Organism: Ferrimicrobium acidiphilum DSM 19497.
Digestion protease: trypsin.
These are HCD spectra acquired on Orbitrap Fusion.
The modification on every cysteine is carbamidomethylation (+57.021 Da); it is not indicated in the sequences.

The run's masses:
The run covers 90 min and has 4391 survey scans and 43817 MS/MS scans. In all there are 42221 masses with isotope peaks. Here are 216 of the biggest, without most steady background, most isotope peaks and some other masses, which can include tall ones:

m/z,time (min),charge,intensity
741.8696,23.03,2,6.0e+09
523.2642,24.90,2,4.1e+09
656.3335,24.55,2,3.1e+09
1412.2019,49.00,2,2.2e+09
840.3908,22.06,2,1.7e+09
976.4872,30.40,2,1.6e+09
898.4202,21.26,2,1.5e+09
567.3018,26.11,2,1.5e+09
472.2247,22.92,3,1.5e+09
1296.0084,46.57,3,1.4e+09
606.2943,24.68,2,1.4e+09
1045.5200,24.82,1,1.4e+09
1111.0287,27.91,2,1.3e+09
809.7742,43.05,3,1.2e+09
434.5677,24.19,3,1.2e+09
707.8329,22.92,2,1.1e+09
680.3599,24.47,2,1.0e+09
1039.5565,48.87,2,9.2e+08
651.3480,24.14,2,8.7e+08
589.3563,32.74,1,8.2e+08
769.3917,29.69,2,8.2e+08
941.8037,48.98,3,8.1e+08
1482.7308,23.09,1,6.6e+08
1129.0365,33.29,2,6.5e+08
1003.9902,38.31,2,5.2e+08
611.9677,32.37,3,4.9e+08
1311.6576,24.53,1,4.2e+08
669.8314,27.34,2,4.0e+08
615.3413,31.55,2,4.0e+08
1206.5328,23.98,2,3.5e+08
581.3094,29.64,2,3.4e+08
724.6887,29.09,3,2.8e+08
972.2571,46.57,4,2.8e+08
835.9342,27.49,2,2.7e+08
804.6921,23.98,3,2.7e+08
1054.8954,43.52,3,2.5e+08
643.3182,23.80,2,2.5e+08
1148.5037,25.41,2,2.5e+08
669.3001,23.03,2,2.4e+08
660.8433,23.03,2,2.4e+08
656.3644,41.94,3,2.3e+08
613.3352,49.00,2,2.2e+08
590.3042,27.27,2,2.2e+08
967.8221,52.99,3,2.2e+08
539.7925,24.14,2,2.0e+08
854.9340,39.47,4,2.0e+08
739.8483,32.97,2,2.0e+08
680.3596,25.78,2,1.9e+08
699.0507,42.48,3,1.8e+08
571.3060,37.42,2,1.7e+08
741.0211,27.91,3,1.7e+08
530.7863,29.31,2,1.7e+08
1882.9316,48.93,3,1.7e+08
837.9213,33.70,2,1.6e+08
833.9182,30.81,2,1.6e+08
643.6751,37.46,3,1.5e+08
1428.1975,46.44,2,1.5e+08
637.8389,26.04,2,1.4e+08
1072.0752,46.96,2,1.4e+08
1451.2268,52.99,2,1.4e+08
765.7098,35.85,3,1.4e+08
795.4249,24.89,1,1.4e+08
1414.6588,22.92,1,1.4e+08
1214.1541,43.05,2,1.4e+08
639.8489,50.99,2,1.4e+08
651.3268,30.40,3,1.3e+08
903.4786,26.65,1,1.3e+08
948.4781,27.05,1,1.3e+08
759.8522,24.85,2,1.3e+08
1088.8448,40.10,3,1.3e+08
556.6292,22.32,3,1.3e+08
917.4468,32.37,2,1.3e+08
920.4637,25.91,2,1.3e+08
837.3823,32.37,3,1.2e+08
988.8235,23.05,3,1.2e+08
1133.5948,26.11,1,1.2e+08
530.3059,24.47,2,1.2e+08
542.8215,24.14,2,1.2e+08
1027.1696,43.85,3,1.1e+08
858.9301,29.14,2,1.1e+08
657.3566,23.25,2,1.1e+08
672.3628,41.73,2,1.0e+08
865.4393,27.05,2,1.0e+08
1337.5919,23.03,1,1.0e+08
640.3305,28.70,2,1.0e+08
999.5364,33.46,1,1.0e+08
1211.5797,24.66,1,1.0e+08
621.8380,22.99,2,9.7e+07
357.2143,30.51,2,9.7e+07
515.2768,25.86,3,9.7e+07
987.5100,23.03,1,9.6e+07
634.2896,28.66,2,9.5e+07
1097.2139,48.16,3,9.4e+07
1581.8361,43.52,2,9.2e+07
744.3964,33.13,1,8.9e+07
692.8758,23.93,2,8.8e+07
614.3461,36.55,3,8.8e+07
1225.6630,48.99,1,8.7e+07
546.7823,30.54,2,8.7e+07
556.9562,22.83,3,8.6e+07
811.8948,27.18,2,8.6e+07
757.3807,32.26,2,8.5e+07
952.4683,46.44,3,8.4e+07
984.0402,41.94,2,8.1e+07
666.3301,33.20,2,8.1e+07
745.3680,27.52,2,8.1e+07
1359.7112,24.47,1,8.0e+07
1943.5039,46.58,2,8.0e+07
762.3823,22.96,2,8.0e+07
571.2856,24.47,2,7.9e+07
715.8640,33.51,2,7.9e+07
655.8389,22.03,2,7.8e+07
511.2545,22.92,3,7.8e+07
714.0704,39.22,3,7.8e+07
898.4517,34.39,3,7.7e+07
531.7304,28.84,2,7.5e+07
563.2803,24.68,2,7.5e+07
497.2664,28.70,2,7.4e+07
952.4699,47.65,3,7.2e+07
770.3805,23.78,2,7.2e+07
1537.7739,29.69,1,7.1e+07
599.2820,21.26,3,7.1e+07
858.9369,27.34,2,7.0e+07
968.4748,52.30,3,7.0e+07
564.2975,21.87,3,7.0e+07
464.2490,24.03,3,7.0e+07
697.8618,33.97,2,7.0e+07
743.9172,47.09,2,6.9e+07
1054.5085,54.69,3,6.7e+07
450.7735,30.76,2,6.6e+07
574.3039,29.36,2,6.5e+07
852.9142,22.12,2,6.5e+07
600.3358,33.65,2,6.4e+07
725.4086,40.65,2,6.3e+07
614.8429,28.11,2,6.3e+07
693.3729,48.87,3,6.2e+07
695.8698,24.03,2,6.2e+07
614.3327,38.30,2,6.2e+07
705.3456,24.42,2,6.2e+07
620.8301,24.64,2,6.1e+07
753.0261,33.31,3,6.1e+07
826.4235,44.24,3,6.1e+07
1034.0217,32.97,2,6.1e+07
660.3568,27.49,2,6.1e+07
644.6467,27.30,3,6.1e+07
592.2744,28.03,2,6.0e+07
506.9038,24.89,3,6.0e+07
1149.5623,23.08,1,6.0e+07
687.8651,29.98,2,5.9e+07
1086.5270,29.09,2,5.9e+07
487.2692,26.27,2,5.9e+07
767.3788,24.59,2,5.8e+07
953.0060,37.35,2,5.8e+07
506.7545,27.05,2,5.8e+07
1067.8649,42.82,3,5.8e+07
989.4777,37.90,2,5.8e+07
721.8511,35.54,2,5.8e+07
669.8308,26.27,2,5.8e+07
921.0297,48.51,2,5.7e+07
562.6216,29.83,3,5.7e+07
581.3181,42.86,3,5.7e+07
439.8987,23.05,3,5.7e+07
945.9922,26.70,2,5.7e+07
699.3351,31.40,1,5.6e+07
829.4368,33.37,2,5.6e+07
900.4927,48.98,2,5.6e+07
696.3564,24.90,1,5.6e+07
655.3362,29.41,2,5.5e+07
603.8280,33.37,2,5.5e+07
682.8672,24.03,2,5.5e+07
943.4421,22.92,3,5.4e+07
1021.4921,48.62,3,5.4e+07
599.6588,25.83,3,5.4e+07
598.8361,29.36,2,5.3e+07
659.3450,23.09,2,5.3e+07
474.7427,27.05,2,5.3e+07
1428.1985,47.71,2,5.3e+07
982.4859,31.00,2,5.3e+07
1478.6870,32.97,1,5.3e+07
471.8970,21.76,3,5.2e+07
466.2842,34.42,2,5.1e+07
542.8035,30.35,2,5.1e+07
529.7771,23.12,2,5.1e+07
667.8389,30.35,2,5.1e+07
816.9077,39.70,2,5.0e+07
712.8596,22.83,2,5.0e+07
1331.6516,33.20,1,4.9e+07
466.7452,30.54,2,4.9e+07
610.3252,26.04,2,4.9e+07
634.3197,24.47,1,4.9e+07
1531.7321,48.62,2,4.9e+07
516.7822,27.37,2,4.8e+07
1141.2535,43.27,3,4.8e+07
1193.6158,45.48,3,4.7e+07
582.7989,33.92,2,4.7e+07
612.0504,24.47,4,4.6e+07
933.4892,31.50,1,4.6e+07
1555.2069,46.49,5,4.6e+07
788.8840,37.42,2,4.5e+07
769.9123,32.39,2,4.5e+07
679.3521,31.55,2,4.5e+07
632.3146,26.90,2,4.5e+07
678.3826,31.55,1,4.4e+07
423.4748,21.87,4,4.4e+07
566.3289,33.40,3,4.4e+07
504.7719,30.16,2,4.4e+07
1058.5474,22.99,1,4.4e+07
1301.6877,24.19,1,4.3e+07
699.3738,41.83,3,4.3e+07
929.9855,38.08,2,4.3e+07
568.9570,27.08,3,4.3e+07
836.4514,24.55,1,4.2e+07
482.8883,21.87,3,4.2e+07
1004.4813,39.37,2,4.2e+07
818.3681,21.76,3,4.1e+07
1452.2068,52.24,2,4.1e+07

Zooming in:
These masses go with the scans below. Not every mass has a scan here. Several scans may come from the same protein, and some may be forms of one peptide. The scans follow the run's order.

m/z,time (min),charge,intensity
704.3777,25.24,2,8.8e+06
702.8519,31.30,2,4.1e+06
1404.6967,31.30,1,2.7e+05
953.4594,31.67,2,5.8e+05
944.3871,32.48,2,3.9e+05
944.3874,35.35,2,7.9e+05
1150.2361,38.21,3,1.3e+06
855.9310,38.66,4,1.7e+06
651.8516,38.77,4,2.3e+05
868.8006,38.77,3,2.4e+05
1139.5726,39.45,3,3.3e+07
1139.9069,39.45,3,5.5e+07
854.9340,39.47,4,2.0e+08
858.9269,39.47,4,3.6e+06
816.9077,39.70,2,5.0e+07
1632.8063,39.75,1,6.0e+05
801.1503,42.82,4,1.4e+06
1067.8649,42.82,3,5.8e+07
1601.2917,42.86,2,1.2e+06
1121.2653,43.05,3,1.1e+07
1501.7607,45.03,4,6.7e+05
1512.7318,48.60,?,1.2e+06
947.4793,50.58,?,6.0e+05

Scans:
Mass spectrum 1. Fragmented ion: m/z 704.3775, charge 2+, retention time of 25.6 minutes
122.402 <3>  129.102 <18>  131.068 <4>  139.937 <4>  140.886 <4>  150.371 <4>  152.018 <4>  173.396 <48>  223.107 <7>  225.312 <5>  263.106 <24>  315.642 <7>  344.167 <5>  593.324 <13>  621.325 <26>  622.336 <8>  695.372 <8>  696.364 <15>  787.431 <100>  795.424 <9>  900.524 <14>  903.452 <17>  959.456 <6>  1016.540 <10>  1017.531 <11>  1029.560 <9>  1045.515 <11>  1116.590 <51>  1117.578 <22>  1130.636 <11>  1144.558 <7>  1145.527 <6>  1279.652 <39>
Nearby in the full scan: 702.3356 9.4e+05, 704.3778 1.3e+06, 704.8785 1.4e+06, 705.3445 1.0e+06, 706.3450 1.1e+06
Fragment matches:
y7	787.431
y10	1116.590
y11	1279.652
b5	621.325
y8	900.524
y9	1029.560
precursor-H2O^2	695.372
Best hit: KYSEIPTVQ[+0.9840]SVR (confidence 80%)

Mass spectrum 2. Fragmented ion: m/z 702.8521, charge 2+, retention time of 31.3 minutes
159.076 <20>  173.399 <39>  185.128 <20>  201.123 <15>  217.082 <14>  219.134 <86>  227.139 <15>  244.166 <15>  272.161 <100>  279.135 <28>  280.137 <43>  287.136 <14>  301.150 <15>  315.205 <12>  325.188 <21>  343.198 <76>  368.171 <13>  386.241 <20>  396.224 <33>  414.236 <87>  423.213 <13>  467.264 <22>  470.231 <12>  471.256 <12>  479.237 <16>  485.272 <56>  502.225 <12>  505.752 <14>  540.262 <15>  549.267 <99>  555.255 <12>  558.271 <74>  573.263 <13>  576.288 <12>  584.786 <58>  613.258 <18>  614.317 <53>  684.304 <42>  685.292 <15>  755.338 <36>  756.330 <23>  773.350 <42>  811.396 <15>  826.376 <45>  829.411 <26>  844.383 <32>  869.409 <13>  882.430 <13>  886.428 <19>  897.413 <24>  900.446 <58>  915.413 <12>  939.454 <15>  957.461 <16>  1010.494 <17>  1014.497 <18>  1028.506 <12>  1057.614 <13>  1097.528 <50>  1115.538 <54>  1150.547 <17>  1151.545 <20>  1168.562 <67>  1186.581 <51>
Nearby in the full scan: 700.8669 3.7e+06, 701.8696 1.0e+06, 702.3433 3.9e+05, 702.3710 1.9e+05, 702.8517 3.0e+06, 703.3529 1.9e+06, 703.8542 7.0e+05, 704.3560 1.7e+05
Fragment matches:
b3	272.161
b5	414.236
y2	219.134
b4	343.198
b13-H2O	1168.562
b10	900.446
b6	485.272
b12	1115.538
b7	614.317
b13	1186.581
b12-H2O	1097.528
b5-H2O	396.224
b9	829.411
b6-H2O	467.264
b4-H2O	325.188
b2	159.076
internal AL	185.128
a5	386.241
b11	1014.497
a3	244.166
y2-H2O	201.123
b9-H2O	811.396
internal ES	217.082
internal SQA	287.136
b10-H2O	882.430
a4	315.205
Best hit: SALAAAESQANTALS (confidence 99%)

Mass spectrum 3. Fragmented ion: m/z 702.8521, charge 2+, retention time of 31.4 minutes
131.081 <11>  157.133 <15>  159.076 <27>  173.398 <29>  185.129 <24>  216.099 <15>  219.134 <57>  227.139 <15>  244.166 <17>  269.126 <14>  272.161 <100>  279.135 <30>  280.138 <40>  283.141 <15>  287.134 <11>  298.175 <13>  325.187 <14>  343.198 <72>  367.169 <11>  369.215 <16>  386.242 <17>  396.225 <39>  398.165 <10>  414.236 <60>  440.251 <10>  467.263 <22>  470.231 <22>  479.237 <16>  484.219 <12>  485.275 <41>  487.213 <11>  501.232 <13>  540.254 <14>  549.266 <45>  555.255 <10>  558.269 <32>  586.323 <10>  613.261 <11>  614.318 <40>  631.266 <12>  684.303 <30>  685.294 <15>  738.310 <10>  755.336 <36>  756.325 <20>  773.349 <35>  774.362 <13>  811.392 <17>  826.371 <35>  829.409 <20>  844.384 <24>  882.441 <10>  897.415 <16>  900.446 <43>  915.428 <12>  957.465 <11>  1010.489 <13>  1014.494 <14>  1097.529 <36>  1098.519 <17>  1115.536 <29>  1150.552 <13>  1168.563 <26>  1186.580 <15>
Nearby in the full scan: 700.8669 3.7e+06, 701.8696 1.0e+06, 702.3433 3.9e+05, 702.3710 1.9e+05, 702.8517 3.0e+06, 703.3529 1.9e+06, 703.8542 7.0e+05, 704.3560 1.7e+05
The same precursor as scan 2 and at about the same time. Shared peaks include scan 2's b6, b7, b9, b10, b11, b12, b13 and y2.
Fragment matches:
b3	272.161
b4	343.198
b5	414.236
y2	219.134
b10	900.446
b6	485.275
b7	614.318
b5-H2O	396.225
b12-H2O	1097.529
b12	1115.536
b2	159.076
b13-H2O	1168.563
internal AL	185.129
b6-H2O	467.263
b9	829.409
a3	244.166
a5	386.242
b12-NH3	1098.519
b9-H2O	811.392
internal SQ	216.099
internal AL-CO	157.133
b13	1186.580
internal SQA-H2O	269.126
b4-H2O	325.187
b11	1014.494
y8-NH3	774.362
internal SQA	287.134
a2	131.081
a7	586.323
b10-H2O	882.441
Best hit: SALAAAESQANTALS (confidence 99%)

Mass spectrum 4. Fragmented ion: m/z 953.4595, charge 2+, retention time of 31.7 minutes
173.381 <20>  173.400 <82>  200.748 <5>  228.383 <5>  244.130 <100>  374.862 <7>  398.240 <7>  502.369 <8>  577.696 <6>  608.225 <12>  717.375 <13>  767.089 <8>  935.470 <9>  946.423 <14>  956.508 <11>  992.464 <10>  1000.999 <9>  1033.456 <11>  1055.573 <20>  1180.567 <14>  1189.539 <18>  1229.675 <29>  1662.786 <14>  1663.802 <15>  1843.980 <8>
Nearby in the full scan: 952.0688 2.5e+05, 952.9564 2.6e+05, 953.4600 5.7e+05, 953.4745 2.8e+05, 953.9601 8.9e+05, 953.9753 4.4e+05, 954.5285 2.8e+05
Fragment matches:
y2	244.130
b12	1055.573
y11	1189.539
b17+i	1663.802
b17	1662.786
b8	717.375
b11	956.508
Best hit: SLITSGASPAAVTTM[+15.9949]EEPQ (confidence 60%)

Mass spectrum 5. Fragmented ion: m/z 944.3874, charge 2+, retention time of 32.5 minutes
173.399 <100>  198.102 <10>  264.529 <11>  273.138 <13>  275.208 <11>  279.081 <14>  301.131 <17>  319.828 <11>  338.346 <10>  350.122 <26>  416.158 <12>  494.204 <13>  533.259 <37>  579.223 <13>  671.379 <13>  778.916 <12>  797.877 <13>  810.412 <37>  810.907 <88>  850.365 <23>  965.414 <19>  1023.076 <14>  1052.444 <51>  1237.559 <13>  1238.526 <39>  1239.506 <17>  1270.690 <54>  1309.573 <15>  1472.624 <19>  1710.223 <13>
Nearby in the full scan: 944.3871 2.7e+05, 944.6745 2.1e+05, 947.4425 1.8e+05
Fragment matches:
y10	1052.444
y11	1238.526
y5	533.259
y9	965.414
y13	1472.624
b2	301.131
y12	1309.573
a2	273.138
b4	579.223
b3	416.158
Best hit: NWDYAWSN[+0.9840]SQ[+0.9840]TPSDSK (confidence 95%)

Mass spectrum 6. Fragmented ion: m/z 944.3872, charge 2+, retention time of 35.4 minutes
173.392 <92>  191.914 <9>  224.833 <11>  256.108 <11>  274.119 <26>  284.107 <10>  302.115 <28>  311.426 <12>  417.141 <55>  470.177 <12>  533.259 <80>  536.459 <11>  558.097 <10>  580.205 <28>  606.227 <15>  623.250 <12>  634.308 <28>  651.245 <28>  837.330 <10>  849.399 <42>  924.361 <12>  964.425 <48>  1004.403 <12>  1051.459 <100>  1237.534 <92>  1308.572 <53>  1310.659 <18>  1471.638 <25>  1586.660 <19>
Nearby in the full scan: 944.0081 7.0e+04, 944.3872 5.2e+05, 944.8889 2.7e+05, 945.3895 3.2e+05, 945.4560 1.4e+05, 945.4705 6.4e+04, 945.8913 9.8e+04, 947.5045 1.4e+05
Fragment matches:
y10	1051.459
y11	1237.534
y5	533.259
b3	417.141
y12	1308.572
y9	964.425
y8	849.399
y6	634.308
b4	580.205
b5	651.245
b2	302.115
a2	274.119
y13	1471.638
y14	1586.660
a5	623.250
b7	924.361
b6	837.330
b2-H2O	284.107
Best hit: N[+0.9840]WDYAWSN[+0.9840]SQTPSDSK (confidence 95%)

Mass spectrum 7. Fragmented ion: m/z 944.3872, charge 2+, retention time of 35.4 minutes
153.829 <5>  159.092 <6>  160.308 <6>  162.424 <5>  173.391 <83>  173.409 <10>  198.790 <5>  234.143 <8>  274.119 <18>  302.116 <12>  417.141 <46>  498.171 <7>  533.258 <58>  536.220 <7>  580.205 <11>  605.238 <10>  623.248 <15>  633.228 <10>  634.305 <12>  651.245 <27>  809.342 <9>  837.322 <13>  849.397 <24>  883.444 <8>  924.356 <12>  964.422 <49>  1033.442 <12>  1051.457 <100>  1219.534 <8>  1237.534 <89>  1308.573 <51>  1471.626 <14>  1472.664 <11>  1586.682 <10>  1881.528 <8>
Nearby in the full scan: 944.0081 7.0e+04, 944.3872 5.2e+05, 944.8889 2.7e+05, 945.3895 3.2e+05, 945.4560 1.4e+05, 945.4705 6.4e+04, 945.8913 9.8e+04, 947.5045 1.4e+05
Same precursor as scan 6 and at about the same time. Recurring here: scan 6's y5, y6, y8, y9, y10, y11, y12 and y13.
Fragment matches:
y10	1051.457
y11	1237.534
y5	533.258
y12	1308.573
y9	964.422
b3	417.141
b5	651.245
y8	849.397
a2	274.119
a5	623.248
y13	1471.626
b6	837.322
b7	924.356
y6	634.305
y10-H2O	1033.442
b2	302.116
b4	580.205
b5-H2O	633.228
y11-H2O	1219.534
y2	234.143
Imm-W	159.092
Best hit: N[+0.9840]WDYAWSN[+0.9840]SQTPSDSK (confidence 98%)

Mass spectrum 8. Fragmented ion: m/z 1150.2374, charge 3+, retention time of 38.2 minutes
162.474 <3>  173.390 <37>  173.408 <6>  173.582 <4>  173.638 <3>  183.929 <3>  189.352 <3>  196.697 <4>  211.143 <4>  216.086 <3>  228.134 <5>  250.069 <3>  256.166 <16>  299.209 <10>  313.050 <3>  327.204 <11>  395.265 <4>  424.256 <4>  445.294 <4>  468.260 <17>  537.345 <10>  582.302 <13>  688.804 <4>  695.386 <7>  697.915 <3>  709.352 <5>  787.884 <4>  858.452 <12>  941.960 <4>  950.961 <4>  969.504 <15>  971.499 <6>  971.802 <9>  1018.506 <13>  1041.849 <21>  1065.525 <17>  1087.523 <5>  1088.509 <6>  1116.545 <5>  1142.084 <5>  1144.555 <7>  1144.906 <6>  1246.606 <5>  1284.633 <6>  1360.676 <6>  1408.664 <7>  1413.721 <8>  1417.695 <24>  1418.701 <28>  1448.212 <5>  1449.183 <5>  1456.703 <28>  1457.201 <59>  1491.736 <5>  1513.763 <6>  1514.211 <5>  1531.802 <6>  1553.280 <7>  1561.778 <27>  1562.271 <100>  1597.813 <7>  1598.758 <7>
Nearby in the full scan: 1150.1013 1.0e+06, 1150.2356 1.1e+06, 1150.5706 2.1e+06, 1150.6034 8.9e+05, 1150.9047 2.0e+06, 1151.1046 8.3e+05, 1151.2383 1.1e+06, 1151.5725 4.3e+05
Fragment matches:
y26^2+i	1457.201
y12+i	1418.701
y26^2	1456.703
y28^2	1561.778
y12	1417.695
y4	468.260
b3	256.166
y18^2	1018.506
y5	582.302
y7	858.452
b4	327.204
b6	537.345
a4	299.209
b14	1413.721
precursor-NH3^3	1144.555
y6	695.386
y11	1360.676
y13-NH3	1513.763
y12^2	709.352
internal GVA	228.134
b19-H2O^2	950.961
b5	424.256
Best hit: VGVAPLPTFSGHSYPGYSTIGGW[+31.9898]NLYINPHSK (confidence 35%)

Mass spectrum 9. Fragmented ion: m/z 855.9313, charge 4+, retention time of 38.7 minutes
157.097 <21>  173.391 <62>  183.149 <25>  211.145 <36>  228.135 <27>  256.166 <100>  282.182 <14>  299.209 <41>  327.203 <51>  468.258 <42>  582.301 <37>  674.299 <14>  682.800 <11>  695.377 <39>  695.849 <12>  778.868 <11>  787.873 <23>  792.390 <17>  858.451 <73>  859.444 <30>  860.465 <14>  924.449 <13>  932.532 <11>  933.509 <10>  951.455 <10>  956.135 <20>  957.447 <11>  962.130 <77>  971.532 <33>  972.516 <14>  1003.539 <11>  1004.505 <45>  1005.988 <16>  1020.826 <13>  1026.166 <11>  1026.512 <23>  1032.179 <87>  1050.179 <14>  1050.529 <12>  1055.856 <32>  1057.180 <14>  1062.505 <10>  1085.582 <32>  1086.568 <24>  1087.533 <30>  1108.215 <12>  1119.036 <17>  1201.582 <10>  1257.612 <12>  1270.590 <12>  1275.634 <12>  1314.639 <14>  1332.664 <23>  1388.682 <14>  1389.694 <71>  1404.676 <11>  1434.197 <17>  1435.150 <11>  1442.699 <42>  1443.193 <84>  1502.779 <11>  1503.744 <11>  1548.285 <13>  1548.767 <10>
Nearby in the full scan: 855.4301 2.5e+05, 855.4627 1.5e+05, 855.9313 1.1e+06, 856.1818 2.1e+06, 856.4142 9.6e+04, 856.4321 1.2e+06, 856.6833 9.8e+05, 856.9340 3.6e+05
Fragment matches:
b3	256.166
y28^3	1032.179
y26^2+i	1443.193
y26^3	962.130
y7	858.451
y12	1389.694
b4	327.203
y18^2	1004.505
y4	468.258
y26^2	1442.699
a4	299.209
y5	582.301
internal PL	211.145
y8	971.532
y29^3	1055.856
y9	1085.582
internal NL	228.135
internal PL-CO	183.149
y11	1332.664
b2	157.097
internal APL	282.182
y13	1502.779
Best hit: VGVAPLPTFSGHSYPGYSTIGGW[+3.9949]NLYINPHSK (confidence 40%)

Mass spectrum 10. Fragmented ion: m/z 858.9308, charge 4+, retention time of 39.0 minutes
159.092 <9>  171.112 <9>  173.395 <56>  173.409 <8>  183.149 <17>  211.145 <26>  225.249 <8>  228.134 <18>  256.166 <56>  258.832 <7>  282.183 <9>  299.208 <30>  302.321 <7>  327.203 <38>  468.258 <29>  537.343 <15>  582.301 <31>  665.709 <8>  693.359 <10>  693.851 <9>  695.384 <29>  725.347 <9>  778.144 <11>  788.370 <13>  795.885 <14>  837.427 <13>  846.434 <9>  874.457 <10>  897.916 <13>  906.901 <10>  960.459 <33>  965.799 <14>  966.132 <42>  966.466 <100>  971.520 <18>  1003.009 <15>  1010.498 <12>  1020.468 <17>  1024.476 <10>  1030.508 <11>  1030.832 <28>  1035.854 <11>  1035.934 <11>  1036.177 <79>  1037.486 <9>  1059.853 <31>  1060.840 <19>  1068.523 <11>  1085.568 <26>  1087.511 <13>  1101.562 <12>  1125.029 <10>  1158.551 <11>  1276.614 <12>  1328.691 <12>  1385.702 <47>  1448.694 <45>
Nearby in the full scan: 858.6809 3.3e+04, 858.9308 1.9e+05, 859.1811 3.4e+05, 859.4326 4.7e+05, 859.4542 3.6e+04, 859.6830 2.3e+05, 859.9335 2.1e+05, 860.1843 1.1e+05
Fragment matches:
y26^3+i	966.466
y28^3	1036.177
b3	256.166
y12	1385.702
y26^2	1448.694
y26^3	966.132
b4	327.203
y29^3	1059.853
y5	582.301
a4	299.208
y6	695.384
y4	468.258
y9	1085.568
internal PL	211.145
y8	971.520
internal NL	228.134
internal PL-CO	183.149
b6	537.343
y11	1328.691
y18^2	1010.498
y12^2	693.359
internal VA	171.112
internal APL	282.183
Imm-W	159.092
Best hit: VGVAPLPTFSGHSYP[+15.9949]GYSTIGGWNLYINPHSK (confidence 35%)

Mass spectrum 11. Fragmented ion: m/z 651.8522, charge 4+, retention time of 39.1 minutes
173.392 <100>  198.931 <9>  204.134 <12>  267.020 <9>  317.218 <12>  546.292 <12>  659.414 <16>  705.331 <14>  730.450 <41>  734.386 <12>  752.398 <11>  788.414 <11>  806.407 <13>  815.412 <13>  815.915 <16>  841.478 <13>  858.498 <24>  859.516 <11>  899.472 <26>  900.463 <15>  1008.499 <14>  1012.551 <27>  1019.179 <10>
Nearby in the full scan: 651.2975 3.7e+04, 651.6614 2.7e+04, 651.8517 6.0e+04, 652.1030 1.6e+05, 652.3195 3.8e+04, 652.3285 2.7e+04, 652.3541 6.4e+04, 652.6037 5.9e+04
Fragment matches:
y7	730.450
b9	1012.551
b8	899.472
y8	858.498
y6	659.414
b14-NH3^2	815.915
y8-NH3	841.478
b14-H2O^2	815.412
y2	204.134
b7-H2O	734.386
y3	317.218
b7	752.398
y14-NH3^2	788.414
Best hit: HIATDLTFIKWM[+15.9949]SSVQAQTILGK (confidence 90%)

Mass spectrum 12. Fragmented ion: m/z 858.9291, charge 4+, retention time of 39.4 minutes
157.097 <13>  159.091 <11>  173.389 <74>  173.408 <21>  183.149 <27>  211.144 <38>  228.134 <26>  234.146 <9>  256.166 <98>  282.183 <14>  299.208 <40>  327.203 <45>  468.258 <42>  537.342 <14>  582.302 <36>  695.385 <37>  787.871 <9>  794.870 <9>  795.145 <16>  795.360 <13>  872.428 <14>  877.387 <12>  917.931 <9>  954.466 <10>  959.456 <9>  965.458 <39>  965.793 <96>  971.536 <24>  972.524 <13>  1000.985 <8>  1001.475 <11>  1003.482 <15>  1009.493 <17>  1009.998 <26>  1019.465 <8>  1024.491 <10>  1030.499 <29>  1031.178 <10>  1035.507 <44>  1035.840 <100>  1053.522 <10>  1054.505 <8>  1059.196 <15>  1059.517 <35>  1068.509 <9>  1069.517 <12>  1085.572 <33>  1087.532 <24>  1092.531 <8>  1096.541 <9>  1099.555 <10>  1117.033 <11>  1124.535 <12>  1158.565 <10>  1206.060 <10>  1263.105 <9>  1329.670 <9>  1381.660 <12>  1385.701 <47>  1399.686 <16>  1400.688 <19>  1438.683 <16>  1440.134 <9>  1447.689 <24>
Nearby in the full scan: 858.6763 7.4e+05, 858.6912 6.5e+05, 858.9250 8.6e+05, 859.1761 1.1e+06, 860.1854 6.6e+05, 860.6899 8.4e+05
Fragment matches:
b3	256.166
y12	1385.701
b4	327.203
y4	468.258
a4	299.208
y6	695.385
y5	582.302
y9	1085.572
internal GVA	228.134
y8	971.536
y29^4	795.145
internal APL	282.183
b6	537.342
b2	157.097
Imm-W	159.091
y2	234.146
Best hit: VGVAPLPTFSGHSYP[+15.9949]GYSTIGGWNLYINPHSK (confidence 30%)

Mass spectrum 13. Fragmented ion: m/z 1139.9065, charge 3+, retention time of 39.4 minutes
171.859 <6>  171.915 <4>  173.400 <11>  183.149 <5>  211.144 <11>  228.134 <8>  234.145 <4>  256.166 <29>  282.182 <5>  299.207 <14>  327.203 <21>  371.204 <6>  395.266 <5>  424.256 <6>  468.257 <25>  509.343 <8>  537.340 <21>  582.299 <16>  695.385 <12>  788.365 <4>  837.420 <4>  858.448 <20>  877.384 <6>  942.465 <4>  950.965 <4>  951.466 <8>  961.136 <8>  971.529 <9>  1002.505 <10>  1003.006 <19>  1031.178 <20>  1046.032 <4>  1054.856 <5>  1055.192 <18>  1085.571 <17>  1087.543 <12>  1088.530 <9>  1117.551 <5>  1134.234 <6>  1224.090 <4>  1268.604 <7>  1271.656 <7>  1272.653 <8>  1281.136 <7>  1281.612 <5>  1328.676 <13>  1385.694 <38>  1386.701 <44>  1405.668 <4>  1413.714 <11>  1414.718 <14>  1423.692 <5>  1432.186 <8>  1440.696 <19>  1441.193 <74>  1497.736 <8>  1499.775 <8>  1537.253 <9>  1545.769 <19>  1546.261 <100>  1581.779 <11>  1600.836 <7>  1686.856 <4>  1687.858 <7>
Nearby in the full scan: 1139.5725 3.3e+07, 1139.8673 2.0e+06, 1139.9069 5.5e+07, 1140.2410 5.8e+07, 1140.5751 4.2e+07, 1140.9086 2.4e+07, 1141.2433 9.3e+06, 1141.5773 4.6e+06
Fragment matches: none
Best hit: no peptide assigned

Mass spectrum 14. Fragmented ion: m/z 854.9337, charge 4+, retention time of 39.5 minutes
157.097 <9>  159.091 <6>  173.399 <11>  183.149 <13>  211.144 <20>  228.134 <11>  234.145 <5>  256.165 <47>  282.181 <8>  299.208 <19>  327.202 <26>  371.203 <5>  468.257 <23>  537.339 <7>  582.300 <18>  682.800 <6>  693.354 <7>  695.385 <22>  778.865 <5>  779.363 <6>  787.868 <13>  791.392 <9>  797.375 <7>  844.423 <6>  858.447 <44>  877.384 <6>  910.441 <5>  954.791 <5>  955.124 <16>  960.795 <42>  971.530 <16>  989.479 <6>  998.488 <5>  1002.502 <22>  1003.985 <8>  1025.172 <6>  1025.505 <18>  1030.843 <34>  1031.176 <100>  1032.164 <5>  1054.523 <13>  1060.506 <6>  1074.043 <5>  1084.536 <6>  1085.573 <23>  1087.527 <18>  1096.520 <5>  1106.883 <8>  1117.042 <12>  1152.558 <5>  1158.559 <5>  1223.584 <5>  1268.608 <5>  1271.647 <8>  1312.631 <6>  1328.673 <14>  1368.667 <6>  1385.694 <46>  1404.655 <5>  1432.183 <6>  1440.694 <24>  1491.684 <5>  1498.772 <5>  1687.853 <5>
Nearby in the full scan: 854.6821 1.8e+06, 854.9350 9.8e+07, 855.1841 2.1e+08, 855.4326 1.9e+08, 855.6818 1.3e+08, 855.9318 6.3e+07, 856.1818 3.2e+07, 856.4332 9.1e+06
Fragment matches:
y28^3+i	1031.176
b3	256.165
y12	1385.694
y7	858.447
y26^3	960.795
y28^3	1030.843
b4	327.202
y26^2	1440.694
y4	468.257
y9	1085.573
y18^2	1002.502
y6	695.385
internal PL	211.144
a4	299.208
y5	582.300
y8	971.530
y11	1328.673
y29^3	1054.523
internal PL-CO	183.149
internal NL	228.134
b2	157.097
y10	1271.647
internal APL	282.181
b6	537.339
y12^2	693.354
Imm-W	159.091
y26-NH3^2	1432.183
y12-NH3	1368.667
y13	1498.772
y3	371.203
b24^2	1223.584
y27^3	998.488
y2	234.145
Best hit: VGVAPLPTFSGHSYPGYSTIGGWNLYINPHSK (confidence 99%)

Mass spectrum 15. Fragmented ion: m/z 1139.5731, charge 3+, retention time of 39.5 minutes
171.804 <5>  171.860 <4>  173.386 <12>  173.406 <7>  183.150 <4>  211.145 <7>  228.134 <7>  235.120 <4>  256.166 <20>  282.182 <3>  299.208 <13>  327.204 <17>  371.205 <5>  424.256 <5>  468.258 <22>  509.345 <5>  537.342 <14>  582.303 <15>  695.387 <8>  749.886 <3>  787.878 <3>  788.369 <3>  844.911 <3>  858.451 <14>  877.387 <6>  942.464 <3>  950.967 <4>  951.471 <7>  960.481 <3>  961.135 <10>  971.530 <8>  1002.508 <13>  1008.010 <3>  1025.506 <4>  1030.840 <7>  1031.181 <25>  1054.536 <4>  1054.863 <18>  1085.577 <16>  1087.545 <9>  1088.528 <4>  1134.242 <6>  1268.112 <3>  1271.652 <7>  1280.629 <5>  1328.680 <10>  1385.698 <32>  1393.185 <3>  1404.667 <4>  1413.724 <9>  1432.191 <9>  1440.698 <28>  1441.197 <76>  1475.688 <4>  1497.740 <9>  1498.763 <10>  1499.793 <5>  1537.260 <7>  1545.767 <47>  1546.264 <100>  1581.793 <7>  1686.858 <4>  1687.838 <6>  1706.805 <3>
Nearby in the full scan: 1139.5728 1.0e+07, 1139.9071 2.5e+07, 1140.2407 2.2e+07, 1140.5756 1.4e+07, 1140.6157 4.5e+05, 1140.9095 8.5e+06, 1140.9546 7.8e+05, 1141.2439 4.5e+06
The same neutral mass as scan 14, in a different charge state and at about the same time. The peaks in common include that scan's y7, y8, y9, y10, y11, y12, y18^2 and y26^2.
Fragment matches:
y28^2+i	1546.264
y26^2+i	1441.197
y28^2	1545.767
y12	1385.698
y26^2	1440.698
y4	468.258
b3	256.166
b4	327.204
y9	1085.577
y5	582.303
b6	537.342
y7	858.451
a4	299.208
y18^2	1002.508
y11	1328.680
y26-NH3^2	1432.191
b14	1413.724
y30^3	1087.545
y6	695.387
y8	971.530
y28-NH3^2	1537.260
b19-H2O^2+i	951.471
internal PL	211.145
y10	1271.652
internal NL	228.134
b5	424.256
a6	509.345
y3	371.205
y15	1686.858
b19-H2O^2	950.967
internal PL-CO	183.150
internal PH	235.120
internal APL	282.182
y23^2	1268.112
Best hit: VGVAPLPTFSGHSYPGYSTIGGWNLYINPHSK (confidence 99%)

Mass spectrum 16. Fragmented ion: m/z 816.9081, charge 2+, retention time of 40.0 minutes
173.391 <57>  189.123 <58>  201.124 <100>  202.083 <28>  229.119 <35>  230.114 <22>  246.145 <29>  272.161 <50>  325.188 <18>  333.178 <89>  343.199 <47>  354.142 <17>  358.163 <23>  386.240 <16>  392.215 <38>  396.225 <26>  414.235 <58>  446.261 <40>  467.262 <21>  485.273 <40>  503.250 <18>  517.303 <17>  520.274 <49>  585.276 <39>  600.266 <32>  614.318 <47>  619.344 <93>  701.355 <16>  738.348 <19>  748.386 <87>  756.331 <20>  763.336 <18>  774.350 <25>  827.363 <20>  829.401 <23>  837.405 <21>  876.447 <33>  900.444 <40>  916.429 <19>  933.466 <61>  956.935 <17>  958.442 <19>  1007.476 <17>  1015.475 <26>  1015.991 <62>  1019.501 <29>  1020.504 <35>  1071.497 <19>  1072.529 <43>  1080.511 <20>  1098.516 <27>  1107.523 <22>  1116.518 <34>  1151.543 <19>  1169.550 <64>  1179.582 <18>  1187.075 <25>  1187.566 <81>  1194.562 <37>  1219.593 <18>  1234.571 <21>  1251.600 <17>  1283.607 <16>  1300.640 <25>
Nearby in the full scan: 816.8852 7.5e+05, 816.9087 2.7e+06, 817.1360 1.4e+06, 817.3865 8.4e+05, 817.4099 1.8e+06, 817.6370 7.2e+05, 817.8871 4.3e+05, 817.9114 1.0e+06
Compared with scan 2, the neutral mass is about 228.11 Da heavier. Shared peaks include scan 2's b3, b4, b5, b6, b7, b9 and b10.
Fragment matches:
internal LS	201.124
y4	333.178
b13	1187.566
b13-H2O	1169.550
b5	414.235
y2	189.123
b3	272.161
b7	614.318
b4	343.199
y5	446.261
b10	900.444
b6	485.273
y11+i	1020.504
b12	1116.518
y3	246.145
y11	1019.501
internal SGG	202.083
b12-H2O	1098.516
b5-H2O	396.225
b11	1015.475
b14	1300.640
b9	829.401
b6-H2O	467.262
b4-H2O	325.188
y13	1219.593
y6	517.303
a5	386.240
b8	701.355
b14-NH3	1283.607
Best hit: SALAAAESQAN[+0.9840]TALSGGL (confidence 98%)

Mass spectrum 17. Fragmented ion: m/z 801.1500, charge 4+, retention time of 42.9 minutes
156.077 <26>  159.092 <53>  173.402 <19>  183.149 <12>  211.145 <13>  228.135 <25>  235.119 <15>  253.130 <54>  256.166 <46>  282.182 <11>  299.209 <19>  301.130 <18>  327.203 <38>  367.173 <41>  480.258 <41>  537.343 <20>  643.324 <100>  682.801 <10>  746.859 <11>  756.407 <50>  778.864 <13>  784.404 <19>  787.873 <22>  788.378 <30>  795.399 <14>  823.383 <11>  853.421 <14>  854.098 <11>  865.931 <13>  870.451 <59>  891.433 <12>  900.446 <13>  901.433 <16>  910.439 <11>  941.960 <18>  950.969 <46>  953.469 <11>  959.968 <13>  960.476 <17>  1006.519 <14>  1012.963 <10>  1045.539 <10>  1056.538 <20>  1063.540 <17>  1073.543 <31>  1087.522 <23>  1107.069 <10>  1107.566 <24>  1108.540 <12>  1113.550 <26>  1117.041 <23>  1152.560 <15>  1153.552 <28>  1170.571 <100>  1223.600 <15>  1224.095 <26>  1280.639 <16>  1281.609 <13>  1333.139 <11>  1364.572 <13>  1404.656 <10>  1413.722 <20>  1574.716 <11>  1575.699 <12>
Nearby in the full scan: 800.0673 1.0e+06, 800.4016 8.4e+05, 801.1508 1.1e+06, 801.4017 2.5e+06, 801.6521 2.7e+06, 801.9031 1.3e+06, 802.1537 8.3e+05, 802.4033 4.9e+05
Relative to scan 15, the neutral mass is about 215.13 Da lighter. The peaks in common include scan 15's b3, b4, b6 and b14. Moved by the same mass: that scan's y3 to 156.077 (y1 here), y4 to 253.130 (y2 here), y5 to 367.173 (y3 here), y6 to 480.258 (y4 here), y7 to 643.324 (y5 here).
Fragment matches:
y5	643.324
y10	1170.571
y7	870.451
y2	253.130
Imm-W	159.092
y6	756.407
b19-H2O^2	950.969
b3	256.166
y3	367.173
y4	480.258
b4	327.203
b22^2	1073.543
y10-NH3	1153.552
y1	156.077
b24^2+i	1224.095
y9	1113.550
internal NL	228.135
y20^2	1117.041
b14	1413.722
b6	537.343
y8	1056.538
b16^2	784.404
a4	299.209
internal WN	301.130
b19^2+i	960.476
y2-H2O	235.119
b24^2	1223.600
y7-NH3	853.421
b17^2	865.931
internal PL	211.145
b19^2	959.968
b18-H2O^2	900.446
internal PL-CO	183.149
internal APL	282.182
y24^2	1333.139
Best hit: VGVAPLPTFSGHSYPGYSTIGGWNLYINPH (confidence 99%)

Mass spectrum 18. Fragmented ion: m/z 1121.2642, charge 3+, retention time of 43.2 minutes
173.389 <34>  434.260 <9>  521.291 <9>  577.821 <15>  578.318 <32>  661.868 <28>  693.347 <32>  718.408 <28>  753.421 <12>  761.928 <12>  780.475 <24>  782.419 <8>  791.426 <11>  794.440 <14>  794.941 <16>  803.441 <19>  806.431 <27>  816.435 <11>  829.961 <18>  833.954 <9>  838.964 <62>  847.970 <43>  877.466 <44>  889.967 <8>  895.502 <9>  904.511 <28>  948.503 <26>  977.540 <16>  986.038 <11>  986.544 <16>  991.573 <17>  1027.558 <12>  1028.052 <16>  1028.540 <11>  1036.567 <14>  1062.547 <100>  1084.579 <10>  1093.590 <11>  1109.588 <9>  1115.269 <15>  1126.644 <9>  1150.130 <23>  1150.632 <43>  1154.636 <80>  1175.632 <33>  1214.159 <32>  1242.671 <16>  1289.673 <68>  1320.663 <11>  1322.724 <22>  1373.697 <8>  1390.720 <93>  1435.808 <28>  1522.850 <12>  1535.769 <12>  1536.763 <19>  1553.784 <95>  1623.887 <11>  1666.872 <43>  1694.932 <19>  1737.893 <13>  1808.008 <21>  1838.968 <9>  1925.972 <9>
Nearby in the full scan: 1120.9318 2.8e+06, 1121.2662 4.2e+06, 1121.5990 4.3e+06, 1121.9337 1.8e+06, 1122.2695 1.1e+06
Fragment matches:
y11	1062.547
y15	1553.784
y14	1390.720
b11	1154.636
y13	1289.673
b17-H2O^2	838.964
y9	877.466
y16	1666.872
b22^2+i	1150.632
b17^2	847.970
y12	1175.632
y7	693.347
y6	578.318
b14^2	718.408
b13^2	661.868
b18^2	904.511
b14	1435.808
y8	806.431
y10	948.503
b8	780.475
b22^2	1150.130
b13	1322.724
b18	1808.008
b16-H2O^2	803.441
y15-NH3	1536.763
b17	1694.932
b10	991.573
b20-NH3^2	1028.052
b19-NH3^2	977.540
b19^2+i	986.544
b24^2	1242.671
b11^2	577.821
precursor-NH3^3	1115.269
b20^2	1036.567
y17	1737.893
b15^2	761.928
y15-H2O	1535.769
b20-H2O^2	1027.558
b15-NH3^2	753.421
b15	1522.850
b21^2	1093.590
b16	1623.887
b19^2	986.038
b21-H2O^2	1084.579
y5	521.291
y19	1925.972
y4	434.260
b18-H2O^2	895.502
a11	1126.644
y18	1838.968
y14-NH3	1373.697
Best hit: LIARPAGTPNYPALSTAIYTNINAALN[+0.9840]GSTSVK via the M+1 peak (confidence 90%)

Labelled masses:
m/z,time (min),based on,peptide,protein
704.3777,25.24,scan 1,KYSEIPTVQ[+0.9840]SVR (uncertain),"Putative ABC transporter-binding protein (A0A0D8FQH5), if the peptide is right"
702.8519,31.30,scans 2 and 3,SALAAAESQANTALS,Putative ABC transporter-binding protein (A0A0D8FQH5)
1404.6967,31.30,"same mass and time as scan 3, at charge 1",SALAAAESQANTALS,Putative ABC transporter-binding protein (A0A0D8FQH5)
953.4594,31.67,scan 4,SLITSGASPAAVTTM[+15.9949]EEPQ (uncertain),"Putative ABC transporter-binding protein (A0A0D8FQH5), if the peptide is right"
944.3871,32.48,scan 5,NWDYAWSN[+0.9840]SQ[+0.9840]TPSDSK,Putative ABC transporter-binding protein (A0A0D8FQH5)
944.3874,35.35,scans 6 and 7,N[+0.9840]WDYAWSN[+0.9840]SQTPSDSK,Putative ABC transporter-binding protein (A0A0D8FQH5)
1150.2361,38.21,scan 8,VGVAPLPTFSGHSYPGYSTIGGW[+31.9898]NLYINPHSK (only a guess),"Putative ABC transporter-binding protein (A0A0D8FQH5), if the peptide is right"
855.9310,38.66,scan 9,VGVAPLPTFSGHSYPGYSTIGGW[+3.9949]NLYINPHSK (only a guess),"Putative ABC transporter-binding protein (A0A0D8FQH5), if the peptide is right"
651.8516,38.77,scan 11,HIATDLTFIKWM[+15.9949]SSVQAQTILGK,Putative ABC transporter-binding protein (A0A0D8FQH5)
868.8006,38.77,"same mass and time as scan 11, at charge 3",HIATDLTFIKWM[+15.9949]SSVQAQTILGK,Putative ABC transporter-binding protein (A0A0D8FQH5)
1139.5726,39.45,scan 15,VGVAPLPTFSGHSYPGYSTIGGWNLYINPHSK,Putative ABC transporter-binding protein (A0A0D8FQH5)
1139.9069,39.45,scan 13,no label,-
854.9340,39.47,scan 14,VGVAPLPTFSGHSYPGYSTIGGWNLYINPHSK,Putative ABC transporter-binding protein (A0A0D8FQH5)
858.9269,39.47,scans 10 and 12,VGVAPLPTFSGHSYP[+15.9949]GYSTIGGWNLYINPHSK (only a guess),"Putative ABC transporter-binding protein (A0A0D8FQH5), if the peptide is right"
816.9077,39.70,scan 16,SALAAAESQAN[+0.9840]TALSGGL,Putative ABC transporter-binding protein (A0A0D8FQH5)
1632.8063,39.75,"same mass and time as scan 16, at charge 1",SALAAAESQAN[+0.9840]TALSGGL,Putative ABC transporter-binding protein (A0A0D8FQH5)
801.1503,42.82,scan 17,VGVAPLPTFSGHSYPGYSTIGGWNLYINPH,Putative ABC transporter-binding protein (A0A0D8FQH5)
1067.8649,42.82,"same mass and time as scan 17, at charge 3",VGVAPLPTFSGHSYPGYSTIGGWNLYINPH,Putative ABC transporter-binding protein (A0A0D8FQH5)
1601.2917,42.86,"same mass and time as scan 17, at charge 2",VGVAPLPTFSGHSYPGYSTIGGWNLYINPH,Putative ABC transporter-binding protein (A0A0D8FQH5)
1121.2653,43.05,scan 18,LIARPAGTPNYPALSTAIYTNINAALN[+0.9840]GSTSVK via the M+1 peak,Putative ABC transporter-binding protein (A0A0D8FQH5)
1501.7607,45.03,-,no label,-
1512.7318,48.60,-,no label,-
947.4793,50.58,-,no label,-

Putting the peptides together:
- Scans 2, 3, 5, 6, 7, 11, 14, 15, 16, 17 and 18: 7 peptides of Putative ABC transporter-binding protein (FEAC_27220, A0A0D8FQH5). These scans cover residues 288-303, 308-362 and 395-445 of its 445 residues. Scans 1, 4, 8, 9, 10 and 12 may belong here too.